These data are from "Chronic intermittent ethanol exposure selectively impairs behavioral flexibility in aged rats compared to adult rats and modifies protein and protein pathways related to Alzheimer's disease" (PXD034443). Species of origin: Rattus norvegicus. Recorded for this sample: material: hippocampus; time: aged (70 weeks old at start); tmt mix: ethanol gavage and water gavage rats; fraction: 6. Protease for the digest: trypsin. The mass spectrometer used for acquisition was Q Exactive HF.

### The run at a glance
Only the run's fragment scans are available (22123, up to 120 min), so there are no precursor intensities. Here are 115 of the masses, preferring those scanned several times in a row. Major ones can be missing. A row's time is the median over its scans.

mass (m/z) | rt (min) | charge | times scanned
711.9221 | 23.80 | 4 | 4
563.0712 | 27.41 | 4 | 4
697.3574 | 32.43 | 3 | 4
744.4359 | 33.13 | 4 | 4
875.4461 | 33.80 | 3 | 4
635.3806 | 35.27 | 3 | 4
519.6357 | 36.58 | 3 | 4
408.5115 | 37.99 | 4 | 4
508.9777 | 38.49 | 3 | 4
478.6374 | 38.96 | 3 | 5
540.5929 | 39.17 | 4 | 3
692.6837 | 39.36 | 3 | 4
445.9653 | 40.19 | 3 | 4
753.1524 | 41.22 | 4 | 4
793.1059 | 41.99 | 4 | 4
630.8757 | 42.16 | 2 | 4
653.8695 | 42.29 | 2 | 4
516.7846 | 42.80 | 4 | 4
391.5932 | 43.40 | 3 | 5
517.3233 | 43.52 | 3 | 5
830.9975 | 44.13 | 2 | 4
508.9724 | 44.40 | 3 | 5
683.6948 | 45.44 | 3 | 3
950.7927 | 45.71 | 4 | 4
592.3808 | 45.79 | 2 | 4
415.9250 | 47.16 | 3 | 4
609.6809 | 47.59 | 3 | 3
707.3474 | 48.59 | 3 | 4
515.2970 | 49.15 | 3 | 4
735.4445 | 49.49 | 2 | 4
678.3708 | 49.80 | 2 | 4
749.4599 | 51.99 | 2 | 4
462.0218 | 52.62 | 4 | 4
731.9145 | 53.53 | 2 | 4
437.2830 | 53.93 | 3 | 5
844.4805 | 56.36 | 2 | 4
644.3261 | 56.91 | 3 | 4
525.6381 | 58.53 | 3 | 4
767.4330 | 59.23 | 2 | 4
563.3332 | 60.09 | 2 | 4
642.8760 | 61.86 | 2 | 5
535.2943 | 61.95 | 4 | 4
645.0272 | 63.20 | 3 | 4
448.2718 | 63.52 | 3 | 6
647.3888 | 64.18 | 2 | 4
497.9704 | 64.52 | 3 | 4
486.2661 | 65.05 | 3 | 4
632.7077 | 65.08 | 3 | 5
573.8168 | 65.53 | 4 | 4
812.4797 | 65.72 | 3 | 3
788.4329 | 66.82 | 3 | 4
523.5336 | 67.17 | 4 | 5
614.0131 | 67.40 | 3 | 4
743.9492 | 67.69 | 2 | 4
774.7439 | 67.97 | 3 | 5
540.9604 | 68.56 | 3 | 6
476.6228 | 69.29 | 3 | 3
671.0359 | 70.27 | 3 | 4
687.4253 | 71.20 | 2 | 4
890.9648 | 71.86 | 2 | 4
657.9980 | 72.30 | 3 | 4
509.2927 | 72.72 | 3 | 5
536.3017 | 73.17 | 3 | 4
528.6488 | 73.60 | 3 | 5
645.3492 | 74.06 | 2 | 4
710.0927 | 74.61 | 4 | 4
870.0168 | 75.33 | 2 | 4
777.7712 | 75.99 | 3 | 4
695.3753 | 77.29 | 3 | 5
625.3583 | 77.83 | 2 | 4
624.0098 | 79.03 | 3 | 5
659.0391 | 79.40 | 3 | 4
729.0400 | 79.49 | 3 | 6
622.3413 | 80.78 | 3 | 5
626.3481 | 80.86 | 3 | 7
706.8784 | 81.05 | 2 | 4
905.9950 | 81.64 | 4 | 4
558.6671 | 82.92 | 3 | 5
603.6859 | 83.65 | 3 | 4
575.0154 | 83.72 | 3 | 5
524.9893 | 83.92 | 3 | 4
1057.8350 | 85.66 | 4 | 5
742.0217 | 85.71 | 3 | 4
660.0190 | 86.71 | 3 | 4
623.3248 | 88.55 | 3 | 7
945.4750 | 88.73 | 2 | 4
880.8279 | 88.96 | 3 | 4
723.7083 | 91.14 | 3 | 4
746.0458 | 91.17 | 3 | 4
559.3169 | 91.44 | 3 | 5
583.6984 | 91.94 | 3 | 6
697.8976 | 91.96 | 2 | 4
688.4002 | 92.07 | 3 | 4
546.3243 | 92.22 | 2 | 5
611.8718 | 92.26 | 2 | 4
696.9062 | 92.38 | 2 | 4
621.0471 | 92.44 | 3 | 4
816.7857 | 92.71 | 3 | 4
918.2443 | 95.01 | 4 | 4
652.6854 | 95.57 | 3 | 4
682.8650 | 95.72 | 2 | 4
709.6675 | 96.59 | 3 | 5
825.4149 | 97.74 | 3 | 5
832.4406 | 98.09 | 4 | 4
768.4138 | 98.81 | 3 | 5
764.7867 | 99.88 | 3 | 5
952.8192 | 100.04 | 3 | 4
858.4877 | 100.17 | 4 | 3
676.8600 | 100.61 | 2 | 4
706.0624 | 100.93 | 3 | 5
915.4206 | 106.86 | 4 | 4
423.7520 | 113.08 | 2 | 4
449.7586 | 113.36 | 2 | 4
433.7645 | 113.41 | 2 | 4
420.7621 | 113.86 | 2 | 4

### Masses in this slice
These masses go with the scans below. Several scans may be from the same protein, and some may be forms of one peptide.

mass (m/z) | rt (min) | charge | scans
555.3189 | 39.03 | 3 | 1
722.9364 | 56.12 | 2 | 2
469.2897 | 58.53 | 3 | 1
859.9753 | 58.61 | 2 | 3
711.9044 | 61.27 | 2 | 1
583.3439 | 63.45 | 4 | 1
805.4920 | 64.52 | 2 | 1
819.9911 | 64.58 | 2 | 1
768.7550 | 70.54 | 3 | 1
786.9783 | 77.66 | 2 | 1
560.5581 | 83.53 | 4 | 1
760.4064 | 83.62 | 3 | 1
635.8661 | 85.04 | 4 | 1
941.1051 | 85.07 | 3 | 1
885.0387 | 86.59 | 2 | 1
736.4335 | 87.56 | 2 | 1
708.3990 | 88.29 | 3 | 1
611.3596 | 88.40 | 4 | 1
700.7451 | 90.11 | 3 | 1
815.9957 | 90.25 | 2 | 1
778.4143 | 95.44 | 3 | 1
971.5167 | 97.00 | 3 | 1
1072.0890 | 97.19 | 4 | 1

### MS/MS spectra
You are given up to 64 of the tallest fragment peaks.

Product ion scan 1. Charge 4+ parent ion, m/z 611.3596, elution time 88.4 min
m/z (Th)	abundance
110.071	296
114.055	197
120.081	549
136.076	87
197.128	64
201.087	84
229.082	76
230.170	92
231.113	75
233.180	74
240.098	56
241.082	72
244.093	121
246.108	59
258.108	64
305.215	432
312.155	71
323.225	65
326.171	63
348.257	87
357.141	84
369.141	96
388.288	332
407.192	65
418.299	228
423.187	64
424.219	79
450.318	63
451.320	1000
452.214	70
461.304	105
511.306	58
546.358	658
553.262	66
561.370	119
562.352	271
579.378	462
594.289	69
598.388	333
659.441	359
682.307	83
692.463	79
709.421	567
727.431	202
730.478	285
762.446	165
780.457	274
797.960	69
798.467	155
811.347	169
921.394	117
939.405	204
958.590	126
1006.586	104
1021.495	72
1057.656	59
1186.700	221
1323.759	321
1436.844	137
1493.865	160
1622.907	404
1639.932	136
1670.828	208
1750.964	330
Putative IDs:
1. [TMTpro]-LQLALDVEHLGEQIQK[TMTpro] | very high
From: Conserved oligomeric Golgi complex subunit 2 (Cog2, A6KJ08)
Interpreted peaks: 451.320 (y_1+ +K[TMTpro]), 579.378 (y_2+ +Q), 692.463 (y_3+ +I), 1006.586 (y_6+ +GEQ), 418.299 (b_1+ +[TMTpro]-L), 546.358 (b_2+ +Q), 659.441 (b_3+ +L), 730.478 (b_4+ +A), 958.590 (b_6+ +LD), 1057.656 (b_7+ +V), 1186.700 (b_8+ +E), 1323.759 (b_9+ +H), 1436.844 (b_10+ +L), 1493.865 (b_11+ +G), 1622.907 (b_12+ +E), 1750.964 (b_13+ +Q), 561.370 (y_2-H2O+), 562.352 (y_2-NH3+), 240.098 (int(EQ-H2O)), 258.108 (int(EQ)), 110.071 (immonium H), 305.215 (tag ion)

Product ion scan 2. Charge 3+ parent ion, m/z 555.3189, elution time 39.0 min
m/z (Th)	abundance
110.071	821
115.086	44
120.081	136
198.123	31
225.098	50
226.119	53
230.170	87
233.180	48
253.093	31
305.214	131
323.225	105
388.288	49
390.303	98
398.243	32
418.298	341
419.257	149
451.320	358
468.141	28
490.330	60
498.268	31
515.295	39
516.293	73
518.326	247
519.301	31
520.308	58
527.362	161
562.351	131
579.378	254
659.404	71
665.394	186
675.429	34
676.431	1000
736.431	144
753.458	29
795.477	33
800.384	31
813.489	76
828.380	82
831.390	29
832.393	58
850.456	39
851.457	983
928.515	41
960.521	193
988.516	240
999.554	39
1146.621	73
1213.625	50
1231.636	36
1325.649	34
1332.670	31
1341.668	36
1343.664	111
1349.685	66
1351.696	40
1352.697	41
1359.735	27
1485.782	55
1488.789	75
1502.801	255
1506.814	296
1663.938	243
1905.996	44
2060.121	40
Putative IDs:
1. [TMTpro]-NVFADHPQK[TMTpro] | very high
From: AMSH-like protease (Stambpl1, M0RA63)
Interpreted peaks: 451.320 (y_1+ +K[TMTpro]), 579.378 (y_2+ +Q), 676.431 (y_3+ +P), 813.489 (y_4+ +H), 928.515 (y_5+ +D), 999.554 (y_6+ +A), 1146.621 (y_7+ +F), 419.257 (b_1+ +[TMTpro]-N), 518.326 (b_2+ +V), 665.394 (b_3+ +F), 736.431 (b_4+ +A), 851.457 (b_5+ +D), 988.516 (b_6+ +H), 1213.625 (b_8+ +PQ), 562.351 (y_2-NH3+), 659.404 (y_3-NH3+), 795.477 (y_4-H2O+), 490.330 (a_2+), 960.521 (a_6+), 1663.938 (precursor+), 198.123 (int(PQ-CO)), 225.098 (int(DH-CO)), 226.119 (int(PQ)), 253.093 (int(DH)), 110.071 (immonium H), 120.081 (immonium F), 305.214 (tag ion)

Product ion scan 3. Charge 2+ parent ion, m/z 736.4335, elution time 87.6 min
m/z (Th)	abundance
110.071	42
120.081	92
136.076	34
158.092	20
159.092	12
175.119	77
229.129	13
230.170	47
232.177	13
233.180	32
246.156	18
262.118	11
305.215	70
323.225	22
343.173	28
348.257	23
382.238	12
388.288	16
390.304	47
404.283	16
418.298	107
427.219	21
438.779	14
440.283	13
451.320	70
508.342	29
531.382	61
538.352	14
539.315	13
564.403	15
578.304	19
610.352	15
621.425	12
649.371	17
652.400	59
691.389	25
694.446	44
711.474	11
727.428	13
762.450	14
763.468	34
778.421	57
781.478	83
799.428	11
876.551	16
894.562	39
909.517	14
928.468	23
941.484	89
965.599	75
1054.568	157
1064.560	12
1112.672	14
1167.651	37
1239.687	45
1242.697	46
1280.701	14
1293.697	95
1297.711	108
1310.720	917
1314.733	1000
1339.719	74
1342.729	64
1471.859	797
Putative IDs:
1. [TMTpro]-LLYSLAFNAR | very high
From: Ubiquitin-protein ligase E3C (Ube3c, D3ZHB7)
Interpreted peaks: 175.119 (y_1+ +R), 246.156 (y_2+ +A), 578.304 (y_5+ +AFN), 691.389 (y_6+ +L), 778.421 (y_7+ +S), 941.484 (y_8+ +Y), 1054.568 (y_9+ +L), 418.298 (b_1+ +[TMTpro]-L), 531.382 (b_2+ +L), 694.446 (b_3+ +Y), 781.478 (b_4+ +S), 894.562 (b_5+ +L), 965.599 (b_6+ +A), 1112.672 (b_7+ +F), 158.092 (y_1-NH3+), 229.129 (y_2-NH3+), 343.173 (y_3-NH3+), 763.468 (b_4-H2O+), 876.551 (b_5-H2O+), 390.304 (a_1+), 727.428 (precursor-H2O++), 1471.859 (precursor+), 120.081 (immonium F), 136.076 (immonium Y), 305.215 (tag ion)

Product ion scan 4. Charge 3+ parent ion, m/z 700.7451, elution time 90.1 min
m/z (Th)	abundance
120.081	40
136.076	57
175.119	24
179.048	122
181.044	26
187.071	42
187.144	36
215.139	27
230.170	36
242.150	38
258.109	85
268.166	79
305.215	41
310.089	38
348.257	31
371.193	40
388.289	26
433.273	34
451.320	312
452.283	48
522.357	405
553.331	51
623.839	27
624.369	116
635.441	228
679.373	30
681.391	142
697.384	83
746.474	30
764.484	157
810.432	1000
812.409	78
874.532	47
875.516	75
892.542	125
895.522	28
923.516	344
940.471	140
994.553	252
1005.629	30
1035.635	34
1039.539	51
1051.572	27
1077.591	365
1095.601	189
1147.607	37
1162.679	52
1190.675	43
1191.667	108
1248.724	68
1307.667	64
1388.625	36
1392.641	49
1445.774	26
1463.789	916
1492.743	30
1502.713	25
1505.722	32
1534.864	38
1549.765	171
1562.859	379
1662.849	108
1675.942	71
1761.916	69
Putative IDs:
1. [TMTpro]-FTAGEIATIQELAK[TMTpro] | very high
From: Intraflagellar transport associated protein (Iftap, A0ABK0L9T8)
Interpreted peaks: 451.320 (y_1+ +K[TMTpro]), 522.357 (y_2+ +A), 635.441 (y_3+ +L), 764.484 (y_4+ +E), 892.542 (y_5+ +Q), 1005.629 (y_6+ +I), 452.283 (b_1+ +[TMTpro]-F), 553.331 (b_2+ +T), 624.369 (b_3+ +A), 681.391 (b_4+ +G), 810.432 (b_5+ +E), 923.516 (b_6+ +I), 994.553 (b_7+ +A), 1095.601 (b_8+ +T), 746.474 (y_4-H2O+), 874.532 (y_5-H2O+), 875.516 (y_5-NH3+), 1077.591 (b_8-H2O+), 1190.675 (b_9-H2O+), 895.522 (a_6+), 187.071 (int(GE)), 187.144 (int(TI-CO)), 215.139 (int(TI)), 242.150 (int(IQ)), 258.109 (int(QE)), 371.193 (int(IQE)), 120.081 (immonium F), 305.215 (tag ion)

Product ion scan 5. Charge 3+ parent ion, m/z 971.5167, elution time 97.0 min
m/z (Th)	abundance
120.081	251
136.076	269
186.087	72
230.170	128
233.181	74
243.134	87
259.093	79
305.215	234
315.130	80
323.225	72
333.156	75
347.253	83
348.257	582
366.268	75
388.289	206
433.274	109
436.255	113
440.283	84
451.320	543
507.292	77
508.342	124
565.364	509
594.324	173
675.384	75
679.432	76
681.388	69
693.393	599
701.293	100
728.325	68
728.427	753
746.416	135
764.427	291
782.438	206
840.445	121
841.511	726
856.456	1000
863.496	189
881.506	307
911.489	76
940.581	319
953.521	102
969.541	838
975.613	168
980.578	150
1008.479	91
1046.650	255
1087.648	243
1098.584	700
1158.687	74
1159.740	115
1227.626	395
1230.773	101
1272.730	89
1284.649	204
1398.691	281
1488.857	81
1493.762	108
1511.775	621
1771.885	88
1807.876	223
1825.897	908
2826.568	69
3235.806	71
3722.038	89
Putative IDs:
1. [TMTpro]-MASVYLEEGNLENAFVLYNK[TMTpro] | very high
From: AMSH-like protease (Stambpl1, M0RA63)
Interpreted peaks: 451.320 (y_1+ +K[TMTpro]), 565.364 (y_2+ +N), 728.427 (y_3+ +Y), 841.511 (y_4+ +L), 940.581 (y_5+ +V), 1087.648 (y_6+ +F), 1158.687 (y_7+ +A), 1272.730 (y_8+ +N), 436.255 (b_1+ +[TMTpro]-M), 507.292 (b_2+ +A), 594.324 (b_3+ +S), 693.393 (b_4+ +V), 856.456 (b_5+ +Y), 969.541 (b_6+ +L), 1098.584 (b_7+ +E), 1227.626 (b_8+ +E), 1284.649 (b_9+ +G), 1398.691 (b_10+ +N), 1511.775 (b_11+ +L), 1825.897 (b_14+ +ENA), 675.384 (b_4-H2O+), 1493.762 (b_11-H2O+), 1807.876 (b_14-H2O+), 186.087 (int(NA)), 243.134 (int(LE)), 259.093 (int(EE)), 315.130 (int(ENA)), 333.156 (int(NAF)), 120.081 (immonium F), 136.076 (immonium Y), 305.215 (tag ion)

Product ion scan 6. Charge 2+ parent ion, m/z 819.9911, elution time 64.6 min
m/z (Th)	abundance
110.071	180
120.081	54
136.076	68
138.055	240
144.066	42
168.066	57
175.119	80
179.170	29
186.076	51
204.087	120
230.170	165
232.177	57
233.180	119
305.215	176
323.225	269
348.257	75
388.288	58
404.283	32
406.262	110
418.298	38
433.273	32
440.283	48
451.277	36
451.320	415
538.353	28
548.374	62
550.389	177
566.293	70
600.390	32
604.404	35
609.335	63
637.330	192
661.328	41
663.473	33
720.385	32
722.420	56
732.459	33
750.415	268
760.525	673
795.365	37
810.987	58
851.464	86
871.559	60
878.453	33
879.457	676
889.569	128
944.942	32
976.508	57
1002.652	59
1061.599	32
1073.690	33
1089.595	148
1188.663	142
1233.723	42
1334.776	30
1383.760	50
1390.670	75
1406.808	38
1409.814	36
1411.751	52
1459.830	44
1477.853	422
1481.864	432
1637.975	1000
Putative IDs:
1. [TMTpro]-TC[Carbamidomethyl]ALEPIVK[TMTpro] | very high
From: NPR2-like, GATOR1 complex subunit (Nprl2, A0A8I5Y165)
Interpreted peaks: 451.320 (y_1+ +K[TMTpro]), 550.389 (y_2+ +V), 663.473 (y_3+ +I), 760.525 (y_4+ +P), 889.569 (y_5+ +E), 1002.652 (y_6+ +L), 1073.690 (y_7+ +A), 1233.723 (y_8+ +C[Carbamidomethyl]), 406.262 (b_1+ +[TMTpro]-T), 566.293 (b_2+ +C[Carbamidomethyl]), 637.330 (b_3+ +A), 750.415 (b_4+ +L), 879.457 (b_5+ +E), 976.508 (b_6+ +P), 1089.595 (b_7+ +I), 1188.663 (b_8+ +V), 871.559 (y_5-H2O+), 609.335 (a_3+), 722.420 (a_4+), 851.464 (a_5+), 1061.599 (a_7+), 810.987 (precursor-H2O++), 305.215 (tag ion)

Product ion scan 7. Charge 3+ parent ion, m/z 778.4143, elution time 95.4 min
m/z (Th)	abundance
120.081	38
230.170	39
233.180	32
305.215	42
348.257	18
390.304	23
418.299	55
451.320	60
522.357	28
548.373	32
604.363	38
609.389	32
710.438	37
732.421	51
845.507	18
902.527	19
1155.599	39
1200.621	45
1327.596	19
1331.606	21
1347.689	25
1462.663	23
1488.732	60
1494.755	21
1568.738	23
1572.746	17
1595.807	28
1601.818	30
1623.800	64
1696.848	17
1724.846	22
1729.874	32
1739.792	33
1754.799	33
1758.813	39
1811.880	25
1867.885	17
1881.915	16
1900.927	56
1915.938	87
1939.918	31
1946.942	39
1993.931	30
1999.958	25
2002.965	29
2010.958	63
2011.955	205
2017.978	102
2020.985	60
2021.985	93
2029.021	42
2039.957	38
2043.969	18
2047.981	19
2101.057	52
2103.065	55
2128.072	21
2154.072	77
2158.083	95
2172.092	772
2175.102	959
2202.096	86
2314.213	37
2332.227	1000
Putative IDs:
1. [TMTpro]-LGEQLGFEFFETSAK[TMTpro], carrying a sodium ion in place of a proton (+21.982 Da) at an undetermined site | high
From: Ras-related protein Rab-3C (Rab3c, P62824)
Interpreted peaks: 451.320 (y_1+ +K[TMTpro]), 522.357 (y_2+ +A), 609.389 (y_3+ +S), 710.438 (y_4+ +T), 1488.732 (y_10+), 1601.818 (y_11+ +L), 1729.874 (y_12+ +Q), 1915.938 (y_14+ +GE), 418.299 (b_1+ +[TMTpro]-L), 604.363 (b_3+ +GE), 732.421 (b_4+ +Q), 845.507 (b_5+ +L), 902.527 (b_6+ +G), 1200.621 (b_8+ +FE[Cation:Na]), 1347.689 (b_9+ +F), 1494.755 (b_10+ +F), 1623.800 (b_11+ +E), 1724.846 (b_12+ +T), 1811.880 (b_13+ +S), 390.304 (a_1+), 1595.807 (a_11+), 1696.848 (a_12+), 120.081 (immonium F), 305.215 (tag ion)

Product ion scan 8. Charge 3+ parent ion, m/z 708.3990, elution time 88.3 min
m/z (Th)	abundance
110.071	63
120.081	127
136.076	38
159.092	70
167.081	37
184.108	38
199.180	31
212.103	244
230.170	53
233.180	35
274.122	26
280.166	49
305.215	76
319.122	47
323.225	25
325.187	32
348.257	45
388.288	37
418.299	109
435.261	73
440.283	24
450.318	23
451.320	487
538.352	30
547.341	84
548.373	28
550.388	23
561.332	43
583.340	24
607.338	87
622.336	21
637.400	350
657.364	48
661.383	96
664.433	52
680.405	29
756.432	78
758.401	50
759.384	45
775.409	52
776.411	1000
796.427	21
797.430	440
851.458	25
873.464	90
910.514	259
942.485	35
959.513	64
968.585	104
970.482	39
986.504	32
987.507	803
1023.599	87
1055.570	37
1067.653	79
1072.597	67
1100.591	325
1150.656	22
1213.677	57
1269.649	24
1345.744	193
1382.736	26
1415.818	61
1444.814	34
Putative IDs:
1. [TMTpro]-LENDPNIIIC[Carbamidomethyl]WK[TMTpro] | very high
From: NPR2-like, GATOR1 complex subunit (Nprl2, A0A8I5Y165)
Interpreted peaks: 451.320 (y_1+ +K[TMTpro]), 637.400 (y_2+ +W), 797.430 (y_3+ +C[Carbamidomethyl]), 910.514 (y_4+ +I), 1023.599 (y_5+ +I), 418.299 (b_1+ +[TMTpro]-L), 547.341 (b_2+ +E), 661.383 (b_3+ +N), 776.411 (b_4+ +D), 873.464 (b_5+ +P), 987.507 (b_6+ +N), 1100.591 (b_7+ +I), 1213.677 (b_8+ +I), 758.401 (b_4-H2O+), 759.384 (b_4-NH3+), 970.482 (b_6-NH3+), 959.513 (a_6+), 1072.597 (a_7+), 184.108 (int(PN-CO)), 212.103 (int(PN)), 274.122 (int(IC[Carbamidomethyl])), 325.187 (int(PNI)), 159.092 (immonium W), 305.215 (tag ion)

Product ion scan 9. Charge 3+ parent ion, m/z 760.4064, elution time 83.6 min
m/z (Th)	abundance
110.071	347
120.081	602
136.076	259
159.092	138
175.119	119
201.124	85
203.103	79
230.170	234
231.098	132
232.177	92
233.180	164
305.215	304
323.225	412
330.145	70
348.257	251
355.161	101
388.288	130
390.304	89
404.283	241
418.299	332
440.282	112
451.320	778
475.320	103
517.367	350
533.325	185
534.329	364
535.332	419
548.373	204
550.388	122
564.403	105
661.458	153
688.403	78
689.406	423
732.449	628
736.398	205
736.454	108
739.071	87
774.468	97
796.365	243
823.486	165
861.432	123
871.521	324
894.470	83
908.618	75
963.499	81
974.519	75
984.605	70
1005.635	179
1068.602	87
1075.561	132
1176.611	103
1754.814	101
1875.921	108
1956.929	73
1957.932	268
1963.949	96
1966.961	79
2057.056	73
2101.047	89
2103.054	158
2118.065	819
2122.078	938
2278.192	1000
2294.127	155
Putative IDs: unknown

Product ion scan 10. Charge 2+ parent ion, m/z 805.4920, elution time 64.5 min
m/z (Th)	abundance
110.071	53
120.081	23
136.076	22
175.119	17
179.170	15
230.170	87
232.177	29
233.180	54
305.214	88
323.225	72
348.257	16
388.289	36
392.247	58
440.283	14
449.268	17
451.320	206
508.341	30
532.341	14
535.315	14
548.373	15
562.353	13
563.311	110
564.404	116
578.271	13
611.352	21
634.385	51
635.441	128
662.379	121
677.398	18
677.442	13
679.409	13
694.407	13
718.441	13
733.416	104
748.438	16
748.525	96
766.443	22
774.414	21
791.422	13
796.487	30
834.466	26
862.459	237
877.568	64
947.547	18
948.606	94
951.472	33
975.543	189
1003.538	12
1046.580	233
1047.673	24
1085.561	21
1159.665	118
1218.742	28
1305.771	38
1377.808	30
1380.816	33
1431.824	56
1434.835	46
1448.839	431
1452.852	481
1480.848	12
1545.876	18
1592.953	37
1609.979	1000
Putative IDs:
1. [TMTpro]-SGNVAELALK[TMTpro] | very high
From: Nuclear autoantigenic sperm protein (Nasp, Q66HD3)
Interpreted peaks: 451.320 (y_1+ +K[TMTpro]), 564.404 (y_2+ +L), 635.441 (y_3+ +A), 748.525 (y_4+ +L), 877.568 (y_5+ +E), 948.606 (y_6+ +A), 1047.673 (y_7+ +V), 1218.742 (y_9+ +GN), 392.247 (b_1+ +[TMTpro]-S), 449.268 (b_2+ +G), 563.311 (b_3+ +N), 662.379 (b_4+ +V), 733.416 (b_5+ +A), 862.459 (b_6+ +E), 975.543 (b_7+ +L), 1046.580 (b_8+ +A), 1159.665 (b_9+ +L), 535.315 (a_3+), 634.385 (a_4+), 834.466 (a_6+), 947.547 (a_7+), 796.487 (precursor-H2O++), 1609.979 (precursor+), 305.214 (tag ion)

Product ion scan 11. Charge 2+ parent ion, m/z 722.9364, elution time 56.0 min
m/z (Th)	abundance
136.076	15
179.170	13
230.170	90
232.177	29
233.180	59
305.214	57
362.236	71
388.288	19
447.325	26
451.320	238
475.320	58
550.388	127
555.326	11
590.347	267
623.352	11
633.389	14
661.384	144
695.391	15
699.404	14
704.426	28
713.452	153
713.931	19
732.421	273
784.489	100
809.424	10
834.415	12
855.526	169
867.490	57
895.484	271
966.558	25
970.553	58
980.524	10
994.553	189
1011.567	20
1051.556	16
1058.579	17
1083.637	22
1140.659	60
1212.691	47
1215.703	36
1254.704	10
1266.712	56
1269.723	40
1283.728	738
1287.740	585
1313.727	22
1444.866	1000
Putative IDs:
1. [TMTpro]-GLDAAYVK[TMTpro] | very high
From: CD99 antigen-like protein 2 (Cd99l2, Q8R1R5)
Interpreted peaks: 451.320 (y_1+ +K[TMTpro]), 550.388 (y_2+ +V), 713.452 (y_3+ +Y), 784.489 (y_4+ +A), 855.526 (y_5+ +A), 970.553 (y_6+ +D), 1083.637 (y_7+ +L), 362.236 (b_1+ +[TMTpro]-G), 475.320 (b_2+ +L), 590.347 (b_3+ +D), 661.384 (b_4+ +A), 732.421 (b_5+ +A), 895.484 (b_6+ +Y), 994.553 (b_7+ +V), 447.325 (a_2+), 633.389 (a_4+), 704.426 (a_5+), 867.490 (a_6+), 966.558 (a_7+), 713.931 (precursor-H2O++), 1444.866 (precursor+), 136.076 (immonium Y), 305.214 (tag ion)

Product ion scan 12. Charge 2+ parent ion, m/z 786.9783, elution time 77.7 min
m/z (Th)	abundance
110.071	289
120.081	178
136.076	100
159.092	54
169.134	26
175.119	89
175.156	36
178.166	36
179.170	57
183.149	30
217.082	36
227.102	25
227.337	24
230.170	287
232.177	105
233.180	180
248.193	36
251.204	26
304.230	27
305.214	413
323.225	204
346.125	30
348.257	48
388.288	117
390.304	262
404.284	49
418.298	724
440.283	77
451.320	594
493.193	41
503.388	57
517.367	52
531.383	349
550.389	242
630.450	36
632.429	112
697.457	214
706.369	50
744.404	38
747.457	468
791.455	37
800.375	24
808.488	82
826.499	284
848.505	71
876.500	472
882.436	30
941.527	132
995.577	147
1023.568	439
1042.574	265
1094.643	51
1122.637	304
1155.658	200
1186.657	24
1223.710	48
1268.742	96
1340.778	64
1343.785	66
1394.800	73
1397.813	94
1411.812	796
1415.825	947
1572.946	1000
Putative IDs:
1. [TMTpro]-LITDEFVK[TMTpro] | very high
From: Trophinin (AABR07037520.1, M0R5Z6)
Interpreted peaks: 451.320 (y_1+ +K[TMTpro]), 550.389 (y_2+ +V), 697.457 (y_3+ +F), 826.499 (y_4+ +E), 941.527 (y_5+ +D), 1042.574 (y_6+ +T), 1155.658 (y_7+ +I), 418.298 (b_1+ +[TMTpro]-L), 531.383 (b_2+ +I), 632.429 (b_3+ +T), 747.457 (b_4+ +D), 876.500 (b_5+ +E), 1023.568 (b_6+ +F), 1122.637 (b_7+ +V), 808.488 (y_4-H2O+), 390.304 (a_1+), 503.388 (a_2+), 848.505 (a_5+), 995.577 (a_6+), 1094.643 (a_7+), 1572.946 (precursor+), 217.082 (int(TD)), 346.125 (int(TDE)), 493.193 (int(TDEF)), 120.081 (immonium F), 305.214 (tag ion)

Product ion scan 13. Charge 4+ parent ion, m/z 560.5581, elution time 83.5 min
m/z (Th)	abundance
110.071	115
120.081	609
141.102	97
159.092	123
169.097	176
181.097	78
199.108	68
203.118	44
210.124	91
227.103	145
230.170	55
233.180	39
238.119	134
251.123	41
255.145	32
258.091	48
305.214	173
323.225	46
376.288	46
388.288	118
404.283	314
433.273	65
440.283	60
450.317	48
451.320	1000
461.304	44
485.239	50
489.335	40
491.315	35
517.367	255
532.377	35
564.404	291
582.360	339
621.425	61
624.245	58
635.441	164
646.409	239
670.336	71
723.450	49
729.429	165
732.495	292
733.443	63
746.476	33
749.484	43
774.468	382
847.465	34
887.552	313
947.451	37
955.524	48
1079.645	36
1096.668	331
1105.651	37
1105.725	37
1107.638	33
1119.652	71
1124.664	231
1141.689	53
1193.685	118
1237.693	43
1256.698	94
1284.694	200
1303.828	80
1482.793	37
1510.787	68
Putative IDs:
1. [TMTpro]-VIEQLGT[Dehydrated]PC[Carbamidomethyl]PEFMK[TMTpro] | high
From: Mitogen-activated protein kinase 10 (Mapk10, P49187) (or a close relative)
Interpreted peaks: 451.320 (y_1+ +K[TMTpro]), 582.360 (y_2+ +M), 729.429 (y_3+ +F), 955.524 (y_5+ +PE), 404.283 (b_1+ +[TMTpro]-V), 517.367 (b_2+ +I), 646.409 (b_3+ +E), 774.468 (b_4+ +Q), 887.552 (b_5+ +L), 1124.664 (b_8+ +GT[Dehydrated]P), 1284.694 (b_9+ +C[Carbamidomethyl]), 1510.787 (b_11+ +PE), 1107.638 (b_8-NH3+), 376.288 (a_1+), 746.476 (a_4+), 1096.668 (a_8+), 1256.698 (a_9+), 1482.793 (a_11+), 181.097 (int(T[Dehydrated]P)), 199.108 (int(PE-CO)), 227.103 (int(PE)), 238.119 (int(GT[Dehydrated]P)), 258.091 (int(PC[Carbamidomethyl])), 120.081 (immonium F), 305.214 (tag ion)

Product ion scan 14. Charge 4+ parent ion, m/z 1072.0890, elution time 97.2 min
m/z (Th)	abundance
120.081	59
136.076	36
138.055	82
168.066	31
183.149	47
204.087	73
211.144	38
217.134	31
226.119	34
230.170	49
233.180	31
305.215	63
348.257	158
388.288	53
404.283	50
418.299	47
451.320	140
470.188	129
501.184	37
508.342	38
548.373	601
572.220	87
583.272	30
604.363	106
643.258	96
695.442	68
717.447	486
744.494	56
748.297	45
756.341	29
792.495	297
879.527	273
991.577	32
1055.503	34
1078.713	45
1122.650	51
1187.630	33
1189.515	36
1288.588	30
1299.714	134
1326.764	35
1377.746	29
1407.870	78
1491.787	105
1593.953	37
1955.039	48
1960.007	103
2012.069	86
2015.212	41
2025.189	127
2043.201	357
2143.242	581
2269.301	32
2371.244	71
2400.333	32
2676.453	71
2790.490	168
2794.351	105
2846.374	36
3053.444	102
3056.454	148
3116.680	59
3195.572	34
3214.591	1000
Putative IDs:
1. [TMTpro]-VEALPQEDLPLTK[TMTpro]PEMFENPLYGSVSPFPK[TMTpro] | very high
From: Phosphatidylinositol 3,4,5-trisphosphate 5-phosphatase 1 (Inpp5d, P97573)
Interpreted peaks: 451.320 (y_1+ +K[TMTpro]), 548.373 (y_2+ +P), 695.442 (y_3+ +F), 792.495 (y_4+ +P), 879.527 (y_5+ +S), 1122.650 (y_8+ +GSV), 404.283 (b_1+ +[TMTpro]-V), 604.363 (b_3+ +EA), 717.447 (b_4+ +L), 1299.714 (b_9+), 2043.201 (b_13+), 2269.301 (b_15+ +PE), 2400.333 (b_16+ +M), 2676.453 (b_18+ +FE), 2790.490 (b_19+ +N), 2025.189 (b_13-H2O+), 2015.212 (a_13+), 183.149 (int(LP-CO)), 211.144 (int(LP)), 226.119 (int(PQ)), 470.188 (int(PQED)), 583.272 (int(PQEDL)), 744.494 (int(PLTK[TMTpro])), 748.297 (int(PEMFEN)), 120.081 (immonium F), 136.076 (immonium Y), 305.215 (tag ion)

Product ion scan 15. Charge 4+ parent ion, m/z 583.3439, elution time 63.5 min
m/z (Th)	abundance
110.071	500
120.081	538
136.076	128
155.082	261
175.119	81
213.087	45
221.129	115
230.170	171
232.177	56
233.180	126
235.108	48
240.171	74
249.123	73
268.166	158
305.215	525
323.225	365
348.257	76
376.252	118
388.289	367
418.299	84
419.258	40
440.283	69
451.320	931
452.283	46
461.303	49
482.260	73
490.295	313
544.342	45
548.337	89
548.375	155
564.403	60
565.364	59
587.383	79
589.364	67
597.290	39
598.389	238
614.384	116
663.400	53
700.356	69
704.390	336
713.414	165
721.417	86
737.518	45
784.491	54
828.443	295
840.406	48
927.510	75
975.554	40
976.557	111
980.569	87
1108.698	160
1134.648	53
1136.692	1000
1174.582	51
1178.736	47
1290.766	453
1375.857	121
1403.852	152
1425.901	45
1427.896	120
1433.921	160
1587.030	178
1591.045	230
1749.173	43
Putative IDs:
1. [TMTpro]-ANVDK[TMTpro]PGLVDDFK[TMTpro] | very high
From: ATP synthase peripheral stalk subunit d, mitochondrial (Atp5pd, P31399)
Interpreted peaks: 451.320 (y_1+ +K[TMTpro]), 598.389 (y_2+ +F), 713.414 (y_3+ +D), 828.443 (y_4+ +D), 927.510 (y_5+ +V), 376.252 (b_1+ +[TMTpro]-A), 490.295 (b_2+ +N), 589.364 (b_3+ +V), 704.390 (b_4+ +D), 1136.692 (b_5+ +K[TMTpro]), 1290.766 (b_7+ +PG), 1403.852 (b_8+ +L), 348.257 (a_1+), 1108.698 (a_5+), 1375.857 (a_8+), 155.082 (int(PG)), 268.166 (int(PGL)), 482.260 (int(PGLVD)), 548.337 (int(DK[TMTpro])), 587.383 (int(K[TMTpro]PG)), 597.290 (int(PGLVDD)), 120.081 (immonium F), 305.215 (tag ion)

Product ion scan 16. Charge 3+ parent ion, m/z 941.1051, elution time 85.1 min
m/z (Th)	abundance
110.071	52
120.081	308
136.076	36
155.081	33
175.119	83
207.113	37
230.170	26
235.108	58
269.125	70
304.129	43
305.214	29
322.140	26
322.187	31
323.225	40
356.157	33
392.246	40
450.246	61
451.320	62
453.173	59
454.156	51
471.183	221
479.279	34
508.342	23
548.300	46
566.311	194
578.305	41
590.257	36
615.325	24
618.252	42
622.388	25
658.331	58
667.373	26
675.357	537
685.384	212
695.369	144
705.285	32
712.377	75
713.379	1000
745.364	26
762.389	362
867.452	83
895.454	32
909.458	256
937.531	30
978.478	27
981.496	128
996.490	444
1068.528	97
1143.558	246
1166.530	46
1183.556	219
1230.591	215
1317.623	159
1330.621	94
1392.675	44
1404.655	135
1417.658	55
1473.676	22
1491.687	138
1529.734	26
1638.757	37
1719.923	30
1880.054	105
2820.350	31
Putative IDs:
1. [TMTpro]-SSSFPGNSDFSSSSFSFSPGAGAFR | very high
From: DnaJ heat shock protein family (Hsp40) member B2 (Dnajb2, A0A8I6A3U5)
Interpreted peaks: 175.119 (y_1+ +R), 322.187 (y_2+ +F), 450.246 (y_4+ +GA), 578.305 (y_6+ +GA), 675.357 (y_7+ +P), 762.389 (y_8+ +S), 909.458 (y_9+ +F), 996.490 (y_10+ +S), 1143.558 (y_11+ +F), 1230.591 (y_12+ +S), 1317.623 (y_13+ +S), 1404.655 (y_14+ +S), 1491.687 (y_15+ +S), 1638.757 (y_16+ +F), 392.246 (b_1+ +[TMTpro]-S), 479.279 (b_2+ +S), 566.311 (b_3+ +S), 713.379 (b_4+ +F), 867.452 (b_6+ +PG), 981.496 (b_7+ +N), 1068.528 (b_8+ +S), 1183.556 (b_9+ +D), 1330.621 (b_10+ +F), 1417.658 (b_11+ +S), 658.331 (y_7-NH3+), 745.364 (y_8-NH3+), 978.478 (y_10-H2O+), 1473.676 (y_15-H2O+), 548.300 (b_3-H2O+), 695.369 (b_4-H2O+), 1166.530 (b_9-NH3+), 685.384 (a_4+), 155.081 (int(PG)), 207.113 (int(SF-CO)), 235.108 (int(SF)), 269.125 (int(PGN)), 304.129 (int(SSF-H2O)), 322.140 (int(SSF)), 356.157 (int(PGNS)), 471.183 (int(PGNSD)), 618.252 (int(PGNSDF)), 120.081 (immonium F), 305.214 (tag ion)

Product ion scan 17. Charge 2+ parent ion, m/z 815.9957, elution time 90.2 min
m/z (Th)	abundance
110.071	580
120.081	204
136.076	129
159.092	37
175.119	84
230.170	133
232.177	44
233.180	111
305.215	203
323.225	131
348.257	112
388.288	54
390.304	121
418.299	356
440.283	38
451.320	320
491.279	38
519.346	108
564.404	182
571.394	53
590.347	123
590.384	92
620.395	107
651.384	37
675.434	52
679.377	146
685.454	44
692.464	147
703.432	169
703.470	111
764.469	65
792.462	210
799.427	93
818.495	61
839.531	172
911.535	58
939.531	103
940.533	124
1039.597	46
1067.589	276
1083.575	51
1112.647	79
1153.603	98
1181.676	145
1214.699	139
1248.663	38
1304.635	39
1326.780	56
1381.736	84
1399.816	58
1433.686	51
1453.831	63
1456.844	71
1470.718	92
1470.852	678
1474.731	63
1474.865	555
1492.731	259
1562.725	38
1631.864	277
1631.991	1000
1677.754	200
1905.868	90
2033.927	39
Putative IDs:
1. [TMTpro]-LTC[Carbamidomethyl]LFQLK[TMTpro] | very high
From: Ubiquitin-protein ligase E3C (Ube3c, D3ZHB7)
Interpreted peaks: 451.320 (y_1+ +K[TMTpro]), 564.404 (y_2+ +L), 692.464 (y_3+ +Q), 839.531 (y_4+ +F), 1112.647 (y_6+ +C[Carbamidomethyl]L), 418.299 (b_1+ +[TMTpro]-L), 519.346 (b_2+ +T), 679.377 (b_3+ +C[Carbamidomethyl]), 792.462 (b_4+ +L), 939.531 (b_5+ +F), 1067.589 (b_6+ +Q), 675.434 (y_3-NH3+), 390.304 (a_1+), 651.384 (a_3+), 764.469 (a_4+), 911.535 (a_5+), 1039.597 (a_6+), 120.081 (immonium F), 305.215 (tag ion)

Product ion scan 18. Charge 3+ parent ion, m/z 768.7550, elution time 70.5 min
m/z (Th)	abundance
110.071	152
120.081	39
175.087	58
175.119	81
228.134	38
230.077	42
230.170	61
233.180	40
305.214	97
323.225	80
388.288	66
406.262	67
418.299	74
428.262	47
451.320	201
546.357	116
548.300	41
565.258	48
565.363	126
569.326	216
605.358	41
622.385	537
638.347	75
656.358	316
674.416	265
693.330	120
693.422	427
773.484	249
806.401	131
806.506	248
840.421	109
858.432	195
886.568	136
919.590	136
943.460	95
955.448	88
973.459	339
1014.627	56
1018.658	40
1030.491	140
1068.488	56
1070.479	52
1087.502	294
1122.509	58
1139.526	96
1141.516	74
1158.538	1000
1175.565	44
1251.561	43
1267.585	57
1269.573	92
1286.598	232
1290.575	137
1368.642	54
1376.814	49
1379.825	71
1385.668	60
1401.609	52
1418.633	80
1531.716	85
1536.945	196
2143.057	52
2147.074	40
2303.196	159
Putative IDs:
1. [TMTpro]-TYSW[Oxidation]DNAQVILAGNK[TMTpro] | high
From: Ras-related protein Rab-3C (Rab3c, P62824)
Interpreted peaks: 451.320 (y_1+ +K[TMTpro]), 565.363 (y_2+ +N), 622.385 (y_3+ +G), 693.422 (y_4+ +A), 806.506 (y_5+ +L), 919.590 (y_6+ +I), 1018.658 (y_7+ +V), 406.262 (b_1+ +[TMTpro]-T), 569.326 (b_2+ +Y), 656.358 (b_3+ +S), 858.432 (b_4+ +W[Oxidation]), 973.459 (b_5+ +D), 1087.502 (b_6+ +N), 1158.538 (b_7+ +A), 1286.598 (b_8+ +Q), 1385.668 (b_9+ +V), 605.358 (y_3-NH3+), 638.347 (b_3-H2O+), 840.421 (b_4-H2O+), 955.448 (b_5-H2O+), 1070.479 (b_6-NH3+), 1141.516 (b_7-NH3+), 1269.573 (b_8-NH3+), 1368.642 (b_9-NH3+), 228.134 (int(QV)), 230.077 (int(DN)), 305.214 (tag ion)

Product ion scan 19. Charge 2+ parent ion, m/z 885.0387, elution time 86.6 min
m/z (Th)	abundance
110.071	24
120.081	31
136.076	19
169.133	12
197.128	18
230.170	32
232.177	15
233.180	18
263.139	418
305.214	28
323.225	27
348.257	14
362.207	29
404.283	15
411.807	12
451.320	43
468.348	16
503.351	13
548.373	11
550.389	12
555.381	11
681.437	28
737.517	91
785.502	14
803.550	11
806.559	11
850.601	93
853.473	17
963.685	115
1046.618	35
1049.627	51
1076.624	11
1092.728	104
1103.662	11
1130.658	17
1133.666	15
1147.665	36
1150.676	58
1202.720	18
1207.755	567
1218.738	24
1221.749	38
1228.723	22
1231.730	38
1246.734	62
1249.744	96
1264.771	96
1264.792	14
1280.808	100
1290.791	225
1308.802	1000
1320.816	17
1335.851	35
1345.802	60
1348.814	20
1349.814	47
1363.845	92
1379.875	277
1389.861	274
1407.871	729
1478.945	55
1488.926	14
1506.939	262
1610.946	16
Putative IDs:
1. [TMTpro]-K[TMTpro]IIEDTVVPF | very high
From: LIM and calponin homology domains 1 (Limch1, A0A8I5XVC5)
Interpreted peaks: 263.139 (y_2+ +PF), 362.207 (y_3+ +V), 737.517 (b_1+ +[TMTpro]-K[TMTpro]), 850.601 (b_2+ +I), 963.685 (b_3+ +I), 1092.728 (b_4+ +E), 1207.755 (b_5+ +D), 1308.802 (b_6+ +T), 1407.871 (b_7+ +V), 1506.939 (b_8+ +V), 1290.791 (b_6-H2O+), 1389.861 (b_7-H2O+), 1488.926 (b_8-H2O+), 1280.808 (a_6+), 1379.875 (a_7+), 1478.945 (a_8+), 169.133 (int(VP-CO)), 197.128 (int(VP)), 120.081 (immonium F), 305.214 (tag ion)

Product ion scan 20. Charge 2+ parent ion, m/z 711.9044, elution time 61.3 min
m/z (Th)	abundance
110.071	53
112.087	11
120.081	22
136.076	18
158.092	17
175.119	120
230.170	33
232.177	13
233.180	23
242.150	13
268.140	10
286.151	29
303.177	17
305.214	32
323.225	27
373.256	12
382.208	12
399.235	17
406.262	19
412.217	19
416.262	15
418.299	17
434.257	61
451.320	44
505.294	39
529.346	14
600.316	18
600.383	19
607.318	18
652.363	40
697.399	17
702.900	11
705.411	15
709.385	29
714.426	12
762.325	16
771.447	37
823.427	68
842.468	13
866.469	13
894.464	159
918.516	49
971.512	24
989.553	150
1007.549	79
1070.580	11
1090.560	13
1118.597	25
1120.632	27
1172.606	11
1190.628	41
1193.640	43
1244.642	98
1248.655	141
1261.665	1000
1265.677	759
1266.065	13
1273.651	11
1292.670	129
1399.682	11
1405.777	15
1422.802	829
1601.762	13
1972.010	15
Putative IDs:
1. [TMTpro]-EAFGNALLQR | very high
From: GSK3B-interacting protein (Gskip, Q5PPI3)
Interpreted peaks: 175.119 (y_1+ +R), 303.177 (y_2+ +Q), 416.262 (y_3+ +L), 529.346 (y_4+ +L), 600.383 (y_5+ +A), 714.426 (y_6+ +N), 771.447 (y_7+ +G), 918.516 (y_8+ +F), 989.553 (y_9+ +A), 434.257 (b_1+ +[TMTpro]-E), 505.294 (b_2+ +A), 652.363 (b_3+ +F), 709.385 (b_4+ +G), 823.427 (b_5+ +N), 894.464 (b_6+ +A), 1007.549 (b_7+ +L), 1120.632 (b_8+ +L), 158.092 (y_1-NH3+), 286.151 (y_2-NH3+), 399.235 (y_3-NH3+), 697.399 (y_6-NH3+), 406.262 (a_1+), 866.469 (a_6+), 702.900 (precursor-H2O++), 1422.802 (precursor+), 112.087 (immonium R-NH3), 120.081 (immonium F), 305.214 (tag ion)
Likely co-fragmented peptide: [TMTpro]-TEAVHEVEMSVDDEDINSSK[TMTpro]/4 at m/z 711.35, with 451.320 (y_1+), 705.411 (b_4+), 842.468 (b_5+), 971.512 (b_6+), 1070.580 (b_7+)

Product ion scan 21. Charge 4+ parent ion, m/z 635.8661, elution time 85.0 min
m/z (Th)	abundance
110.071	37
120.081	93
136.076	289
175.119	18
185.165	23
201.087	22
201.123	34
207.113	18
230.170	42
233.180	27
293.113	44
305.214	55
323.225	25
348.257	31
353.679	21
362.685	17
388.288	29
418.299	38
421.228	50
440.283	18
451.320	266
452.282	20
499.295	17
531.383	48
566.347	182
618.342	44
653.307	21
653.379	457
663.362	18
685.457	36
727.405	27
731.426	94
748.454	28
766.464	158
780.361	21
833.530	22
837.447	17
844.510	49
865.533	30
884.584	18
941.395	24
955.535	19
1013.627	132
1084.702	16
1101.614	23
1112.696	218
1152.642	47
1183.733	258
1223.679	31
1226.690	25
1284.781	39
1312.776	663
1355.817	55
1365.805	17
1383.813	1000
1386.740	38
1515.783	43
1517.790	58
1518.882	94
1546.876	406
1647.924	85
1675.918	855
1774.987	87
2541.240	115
Putative IDs:
1. [TMTpro]-FK[TMTpro]EVAEAYEVLSDK[TMTpro] | very high
From: DnaJ heat shock protein family (Hsp40) member B2 (Dnajb2, A0A8I6A3U5)
Interpreted peaks: 451.320 (y_1+ +K[TMTpro]), 566.347 (y_2+ +D), 653.379 (y_3+ +S), 766.464 (y_4+ +L), 865.533 (y_5+ +V), 452.282 (b_1+ +[TMTpro]-F), 884.584 (b_2+ +K[TMTpro]), 1013.627 (b_3+ +E), 1112.696 (b_4+ +V), 1183.733 (b_5+ +A), 1312.776 (b_6+ +E), 1383.813 (b_7+ +A), 1546.876 (b_8+ +Y), 1675.918 (b_9+ +E), 1774.987 (b_10+ +V), 748.454 (y_4-H2O+), 1365.805 (b_7-H2O+), 1084.702 (a_4+), 1284.781 (a_6+), 1355.817 (a_7+), 1518.882 (a_8+), 1647.924 (a_9+), 201.087 (int(AE)), 201.123 (int(LS)), 293.113 (int(YE)), 120.081 (immonium F), 136.076 (immonium Y), 305.214 (tag ion)

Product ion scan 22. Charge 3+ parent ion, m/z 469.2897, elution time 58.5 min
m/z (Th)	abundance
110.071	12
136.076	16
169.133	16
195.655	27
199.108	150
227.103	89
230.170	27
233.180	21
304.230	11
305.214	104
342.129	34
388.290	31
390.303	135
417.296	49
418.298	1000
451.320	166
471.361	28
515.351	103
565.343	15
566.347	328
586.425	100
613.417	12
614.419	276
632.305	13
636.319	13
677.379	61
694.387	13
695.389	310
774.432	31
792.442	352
Putative IDs:
1. [TMTpro]-IPVPEDK[TMTpro] | very high
From: ATP synthase peripheral stalk subunit d, mitochondrial (Atp5pd, P31399)
Interpreted peaks: 451.320 (y_1+ +K[TMTpro]), 566.347 (y_2+ +D), 695.389 (y_3+ +E), 792.442 (y_4+ +P), 418.298 (b_1+ +[TMTpro]-I), 515.351 (b_2+ +P), 614.419 (b_3+ +V), 677.379 (y_3-H2O+), 774.432 (y_4-H2O+), 390.303 (a_1+), 586.425 (a_3+), 199.108 (int(PE-CO)), 227.103 (int(PE)), 342.129 (int(PED)), 305.214 (tag ion)

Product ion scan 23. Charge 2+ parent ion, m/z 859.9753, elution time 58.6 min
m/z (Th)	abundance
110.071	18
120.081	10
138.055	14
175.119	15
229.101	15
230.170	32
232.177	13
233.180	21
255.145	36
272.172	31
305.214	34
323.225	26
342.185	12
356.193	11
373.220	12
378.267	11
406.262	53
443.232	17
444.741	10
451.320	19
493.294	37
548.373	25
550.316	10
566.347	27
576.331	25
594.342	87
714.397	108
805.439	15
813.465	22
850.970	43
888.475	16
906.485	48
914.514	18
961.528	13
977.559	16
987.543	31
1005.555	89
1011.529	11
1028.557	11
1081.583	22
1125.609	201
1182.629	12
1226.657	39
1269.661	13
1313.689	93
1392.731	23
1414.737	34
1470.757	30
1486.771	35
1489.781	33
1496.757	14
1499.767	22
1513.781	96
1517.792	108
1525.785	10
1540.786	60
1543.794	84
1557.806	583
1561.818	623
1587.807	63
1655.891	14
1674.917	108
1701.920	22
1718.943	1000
Putative IDs:
1. [TMTpro]-TSTPNTVPMLTPR | very high
From: LIM and calponin homology domains 1 (Limch1, A0A8I5XVC5)
Interpreted peaks: 175.119 (y_1+ +R), 272.172 (y_2+ +P), 373.220 (y_3+ +T), 714.397 (y_6+ +PML), 813.465 (y_7+ +V), 914.514 (y_8+ +T), 1028.557 (y_9+ +N), 1125.609 (y_10+ +P), 1226.657 (y_11+ +T), 1313.689 (y_12+ +S), 406.262 (b_1+ +[TMTpro]-T), 493.294 (b_2+ +S), 594.342 (b_3+ +T), 805.439 (b_5+ +PN), 906.485 (b_6+ +T), 1005.555 (b_7+ +V), 255.145 (y_2-NH3+), 356.193 (y_3-NH3+), 1011.529 (y_9-NH3+), 576.331 (b_3-H2O+), 888.475 (b_6-H2O+), 987.543 (b_7-H2O+), 378.267 (a_1+), 566.347 (a_3+), 977.559 (a_7+), 850.970 (precursor-H2O++), 1718.943 (precursor+), 342.185 (int(PML)), 443.232 (int(PMLT)), 305.214 (tag ion)

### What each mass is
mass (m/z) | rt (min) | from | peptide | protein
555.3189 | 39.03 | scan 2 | [TMTpro]-NVFADHPQK[TMTpro] | Stambpl1
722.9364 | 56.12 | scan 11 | [TMTpro]-GLDAAYVK[TMTpro] | Cd99l2
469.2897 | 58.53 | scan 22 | [TMTpro]-IPVPEDK[TMTpro] | Atp5pd
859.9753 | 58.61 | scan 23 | [TMTpro]-TSTPNTVPMLTPR | Limch1
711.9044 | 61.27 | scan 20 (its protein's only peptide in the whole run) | [TMTpro]-EAFGNALLQR | Gskip (rests on one peptide)
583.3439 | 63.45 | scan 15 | [TMTpro]-ANVDK[TMTpro]PGLVDDFK[TMTpro] | Atp5pd
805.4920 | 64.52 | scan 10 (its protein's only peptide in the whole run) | [TMTpro]-SGNVAELALK[TMTpro] | Nasp (rests on one peptide)
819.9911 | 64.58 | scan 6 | [TMTpro]-TC[Carbamidomethyl]ALEPIVK[TMTpro] | Nprl2
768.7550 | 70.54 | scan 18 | [TMTpro]-TYSW[Oxidation]DNAQVILAGNK[TMTpro] | Rab3c
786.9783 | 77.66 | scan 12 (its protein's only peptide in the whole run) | [TMTpro]-LITDEFVK[TMTpro] | Trophinin (M0R5Z6) (rests on one peptide)
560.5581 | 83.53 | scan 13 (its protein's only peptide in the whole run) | [TMTpro]-VIEQLGT[Dehydrated]PC[Carbamidomethyl]PEFMK[TMTpro] | Mapk10 (or a close relative) (rests on one peptide)
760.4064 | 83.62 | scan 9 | not assigned | -
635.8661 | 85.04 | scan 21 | [TMTpro]-FK[TMTpro]EVAEAYEVLSDK[TMTpro] | Dnajb2
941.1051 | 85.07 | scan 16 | [TMTpro]-SSSFPGNSDFSSSSFSFSPGAGAFR | Dnajb2
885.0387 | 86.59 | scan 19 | [TMTpro]-K[TMTpro]IIEDTVVPF | Limch1
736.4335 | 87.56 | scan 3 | [TMTpro]-LLYSLAFNAR | Ube3c
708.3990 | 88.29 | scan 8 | [TMTpro]-LENDPNIIIC[Carbamidomethyl]WK[TMTpro] | Nprl2
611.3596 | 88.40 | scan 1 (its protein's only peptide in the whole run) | [TMTpro]-LQLALDVEHLGEQIQK[TMTpro] | Cog2 (rests on one peptide)
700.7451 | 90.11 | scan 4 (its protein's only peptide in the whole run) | [TMTpro]-FTAGEIATIQELAK[TMTpro] | Iftap (rests on one peptide)
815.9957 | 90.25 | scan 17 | [TMTpro]-LTC[Carbamidomethyl]LFQLK[TMTpro] | Ube3c
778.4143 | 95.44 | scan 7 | [TMTpro]-LGEQLGFEFFETSAK[TMTpro], carrying a sodium ion in place of a proton (+21.982 Da) at an undetermined site | Rab3c
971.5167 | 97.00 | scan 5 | [TMTpro]-MASVYLEEGNLENAFVLYNK[TMTpro] | Stambpl1
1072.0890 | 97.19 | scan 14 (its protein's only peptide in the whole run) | [TMTpro]-VEALPQEDLPLTK[TMTpro]PEMFENPLYGSVSPFPK[TMTpro] | Inpp5d (rests on one peptide)

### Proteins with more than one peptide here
- Scans 2 and 5: 2 peptides of AMSH-like protease (Stambpl1, M0RA63). These scans cover residues 74-93 and 237-245 of its 449 residues.
- Scans 3 and 17: 2 peptides of Ubiquitin-protein ligase E3C (Ube3c, D3ZHB7). These scans cover residues 138-145 and 445-454 of its 1083 residues.
- Scans 6 and 8: 2 peptides of NPR2-like, GATOR1 complex subunit (Nprl2, A0A8I5Y165). These scans cover residues 95-103 and 393-404 of its 404 residues.
- Scans 7 and 18: 2 peptides of Ras-related protein Rab-3C (Rab3c, P62824). These scans cover residues 130-144 and 161-175 of its 227 residues.
- Scans 15 and 22: 2 peptides of ATP synthase peripheral stalk subunit d, mitochondrial (Atp5pd, P31399). These scans cover residues 59-71 and 79-85 of its 161 residues.
- Scans 16 and 21: 2 peptides of DnaJ heat shock protein family (Hsp40) member B2 (Dnajb2, A0A8I6A3U5). These scans cover residues 46-59 and 141-165 of its 324 residues.
- Scans 19 and 23: 2 peptides of LIM and calponin homology domains 1 (Limch1, A0A8I5XVC5). These scans cover residues 977-989 and 1297-1306 of its 1561 residues.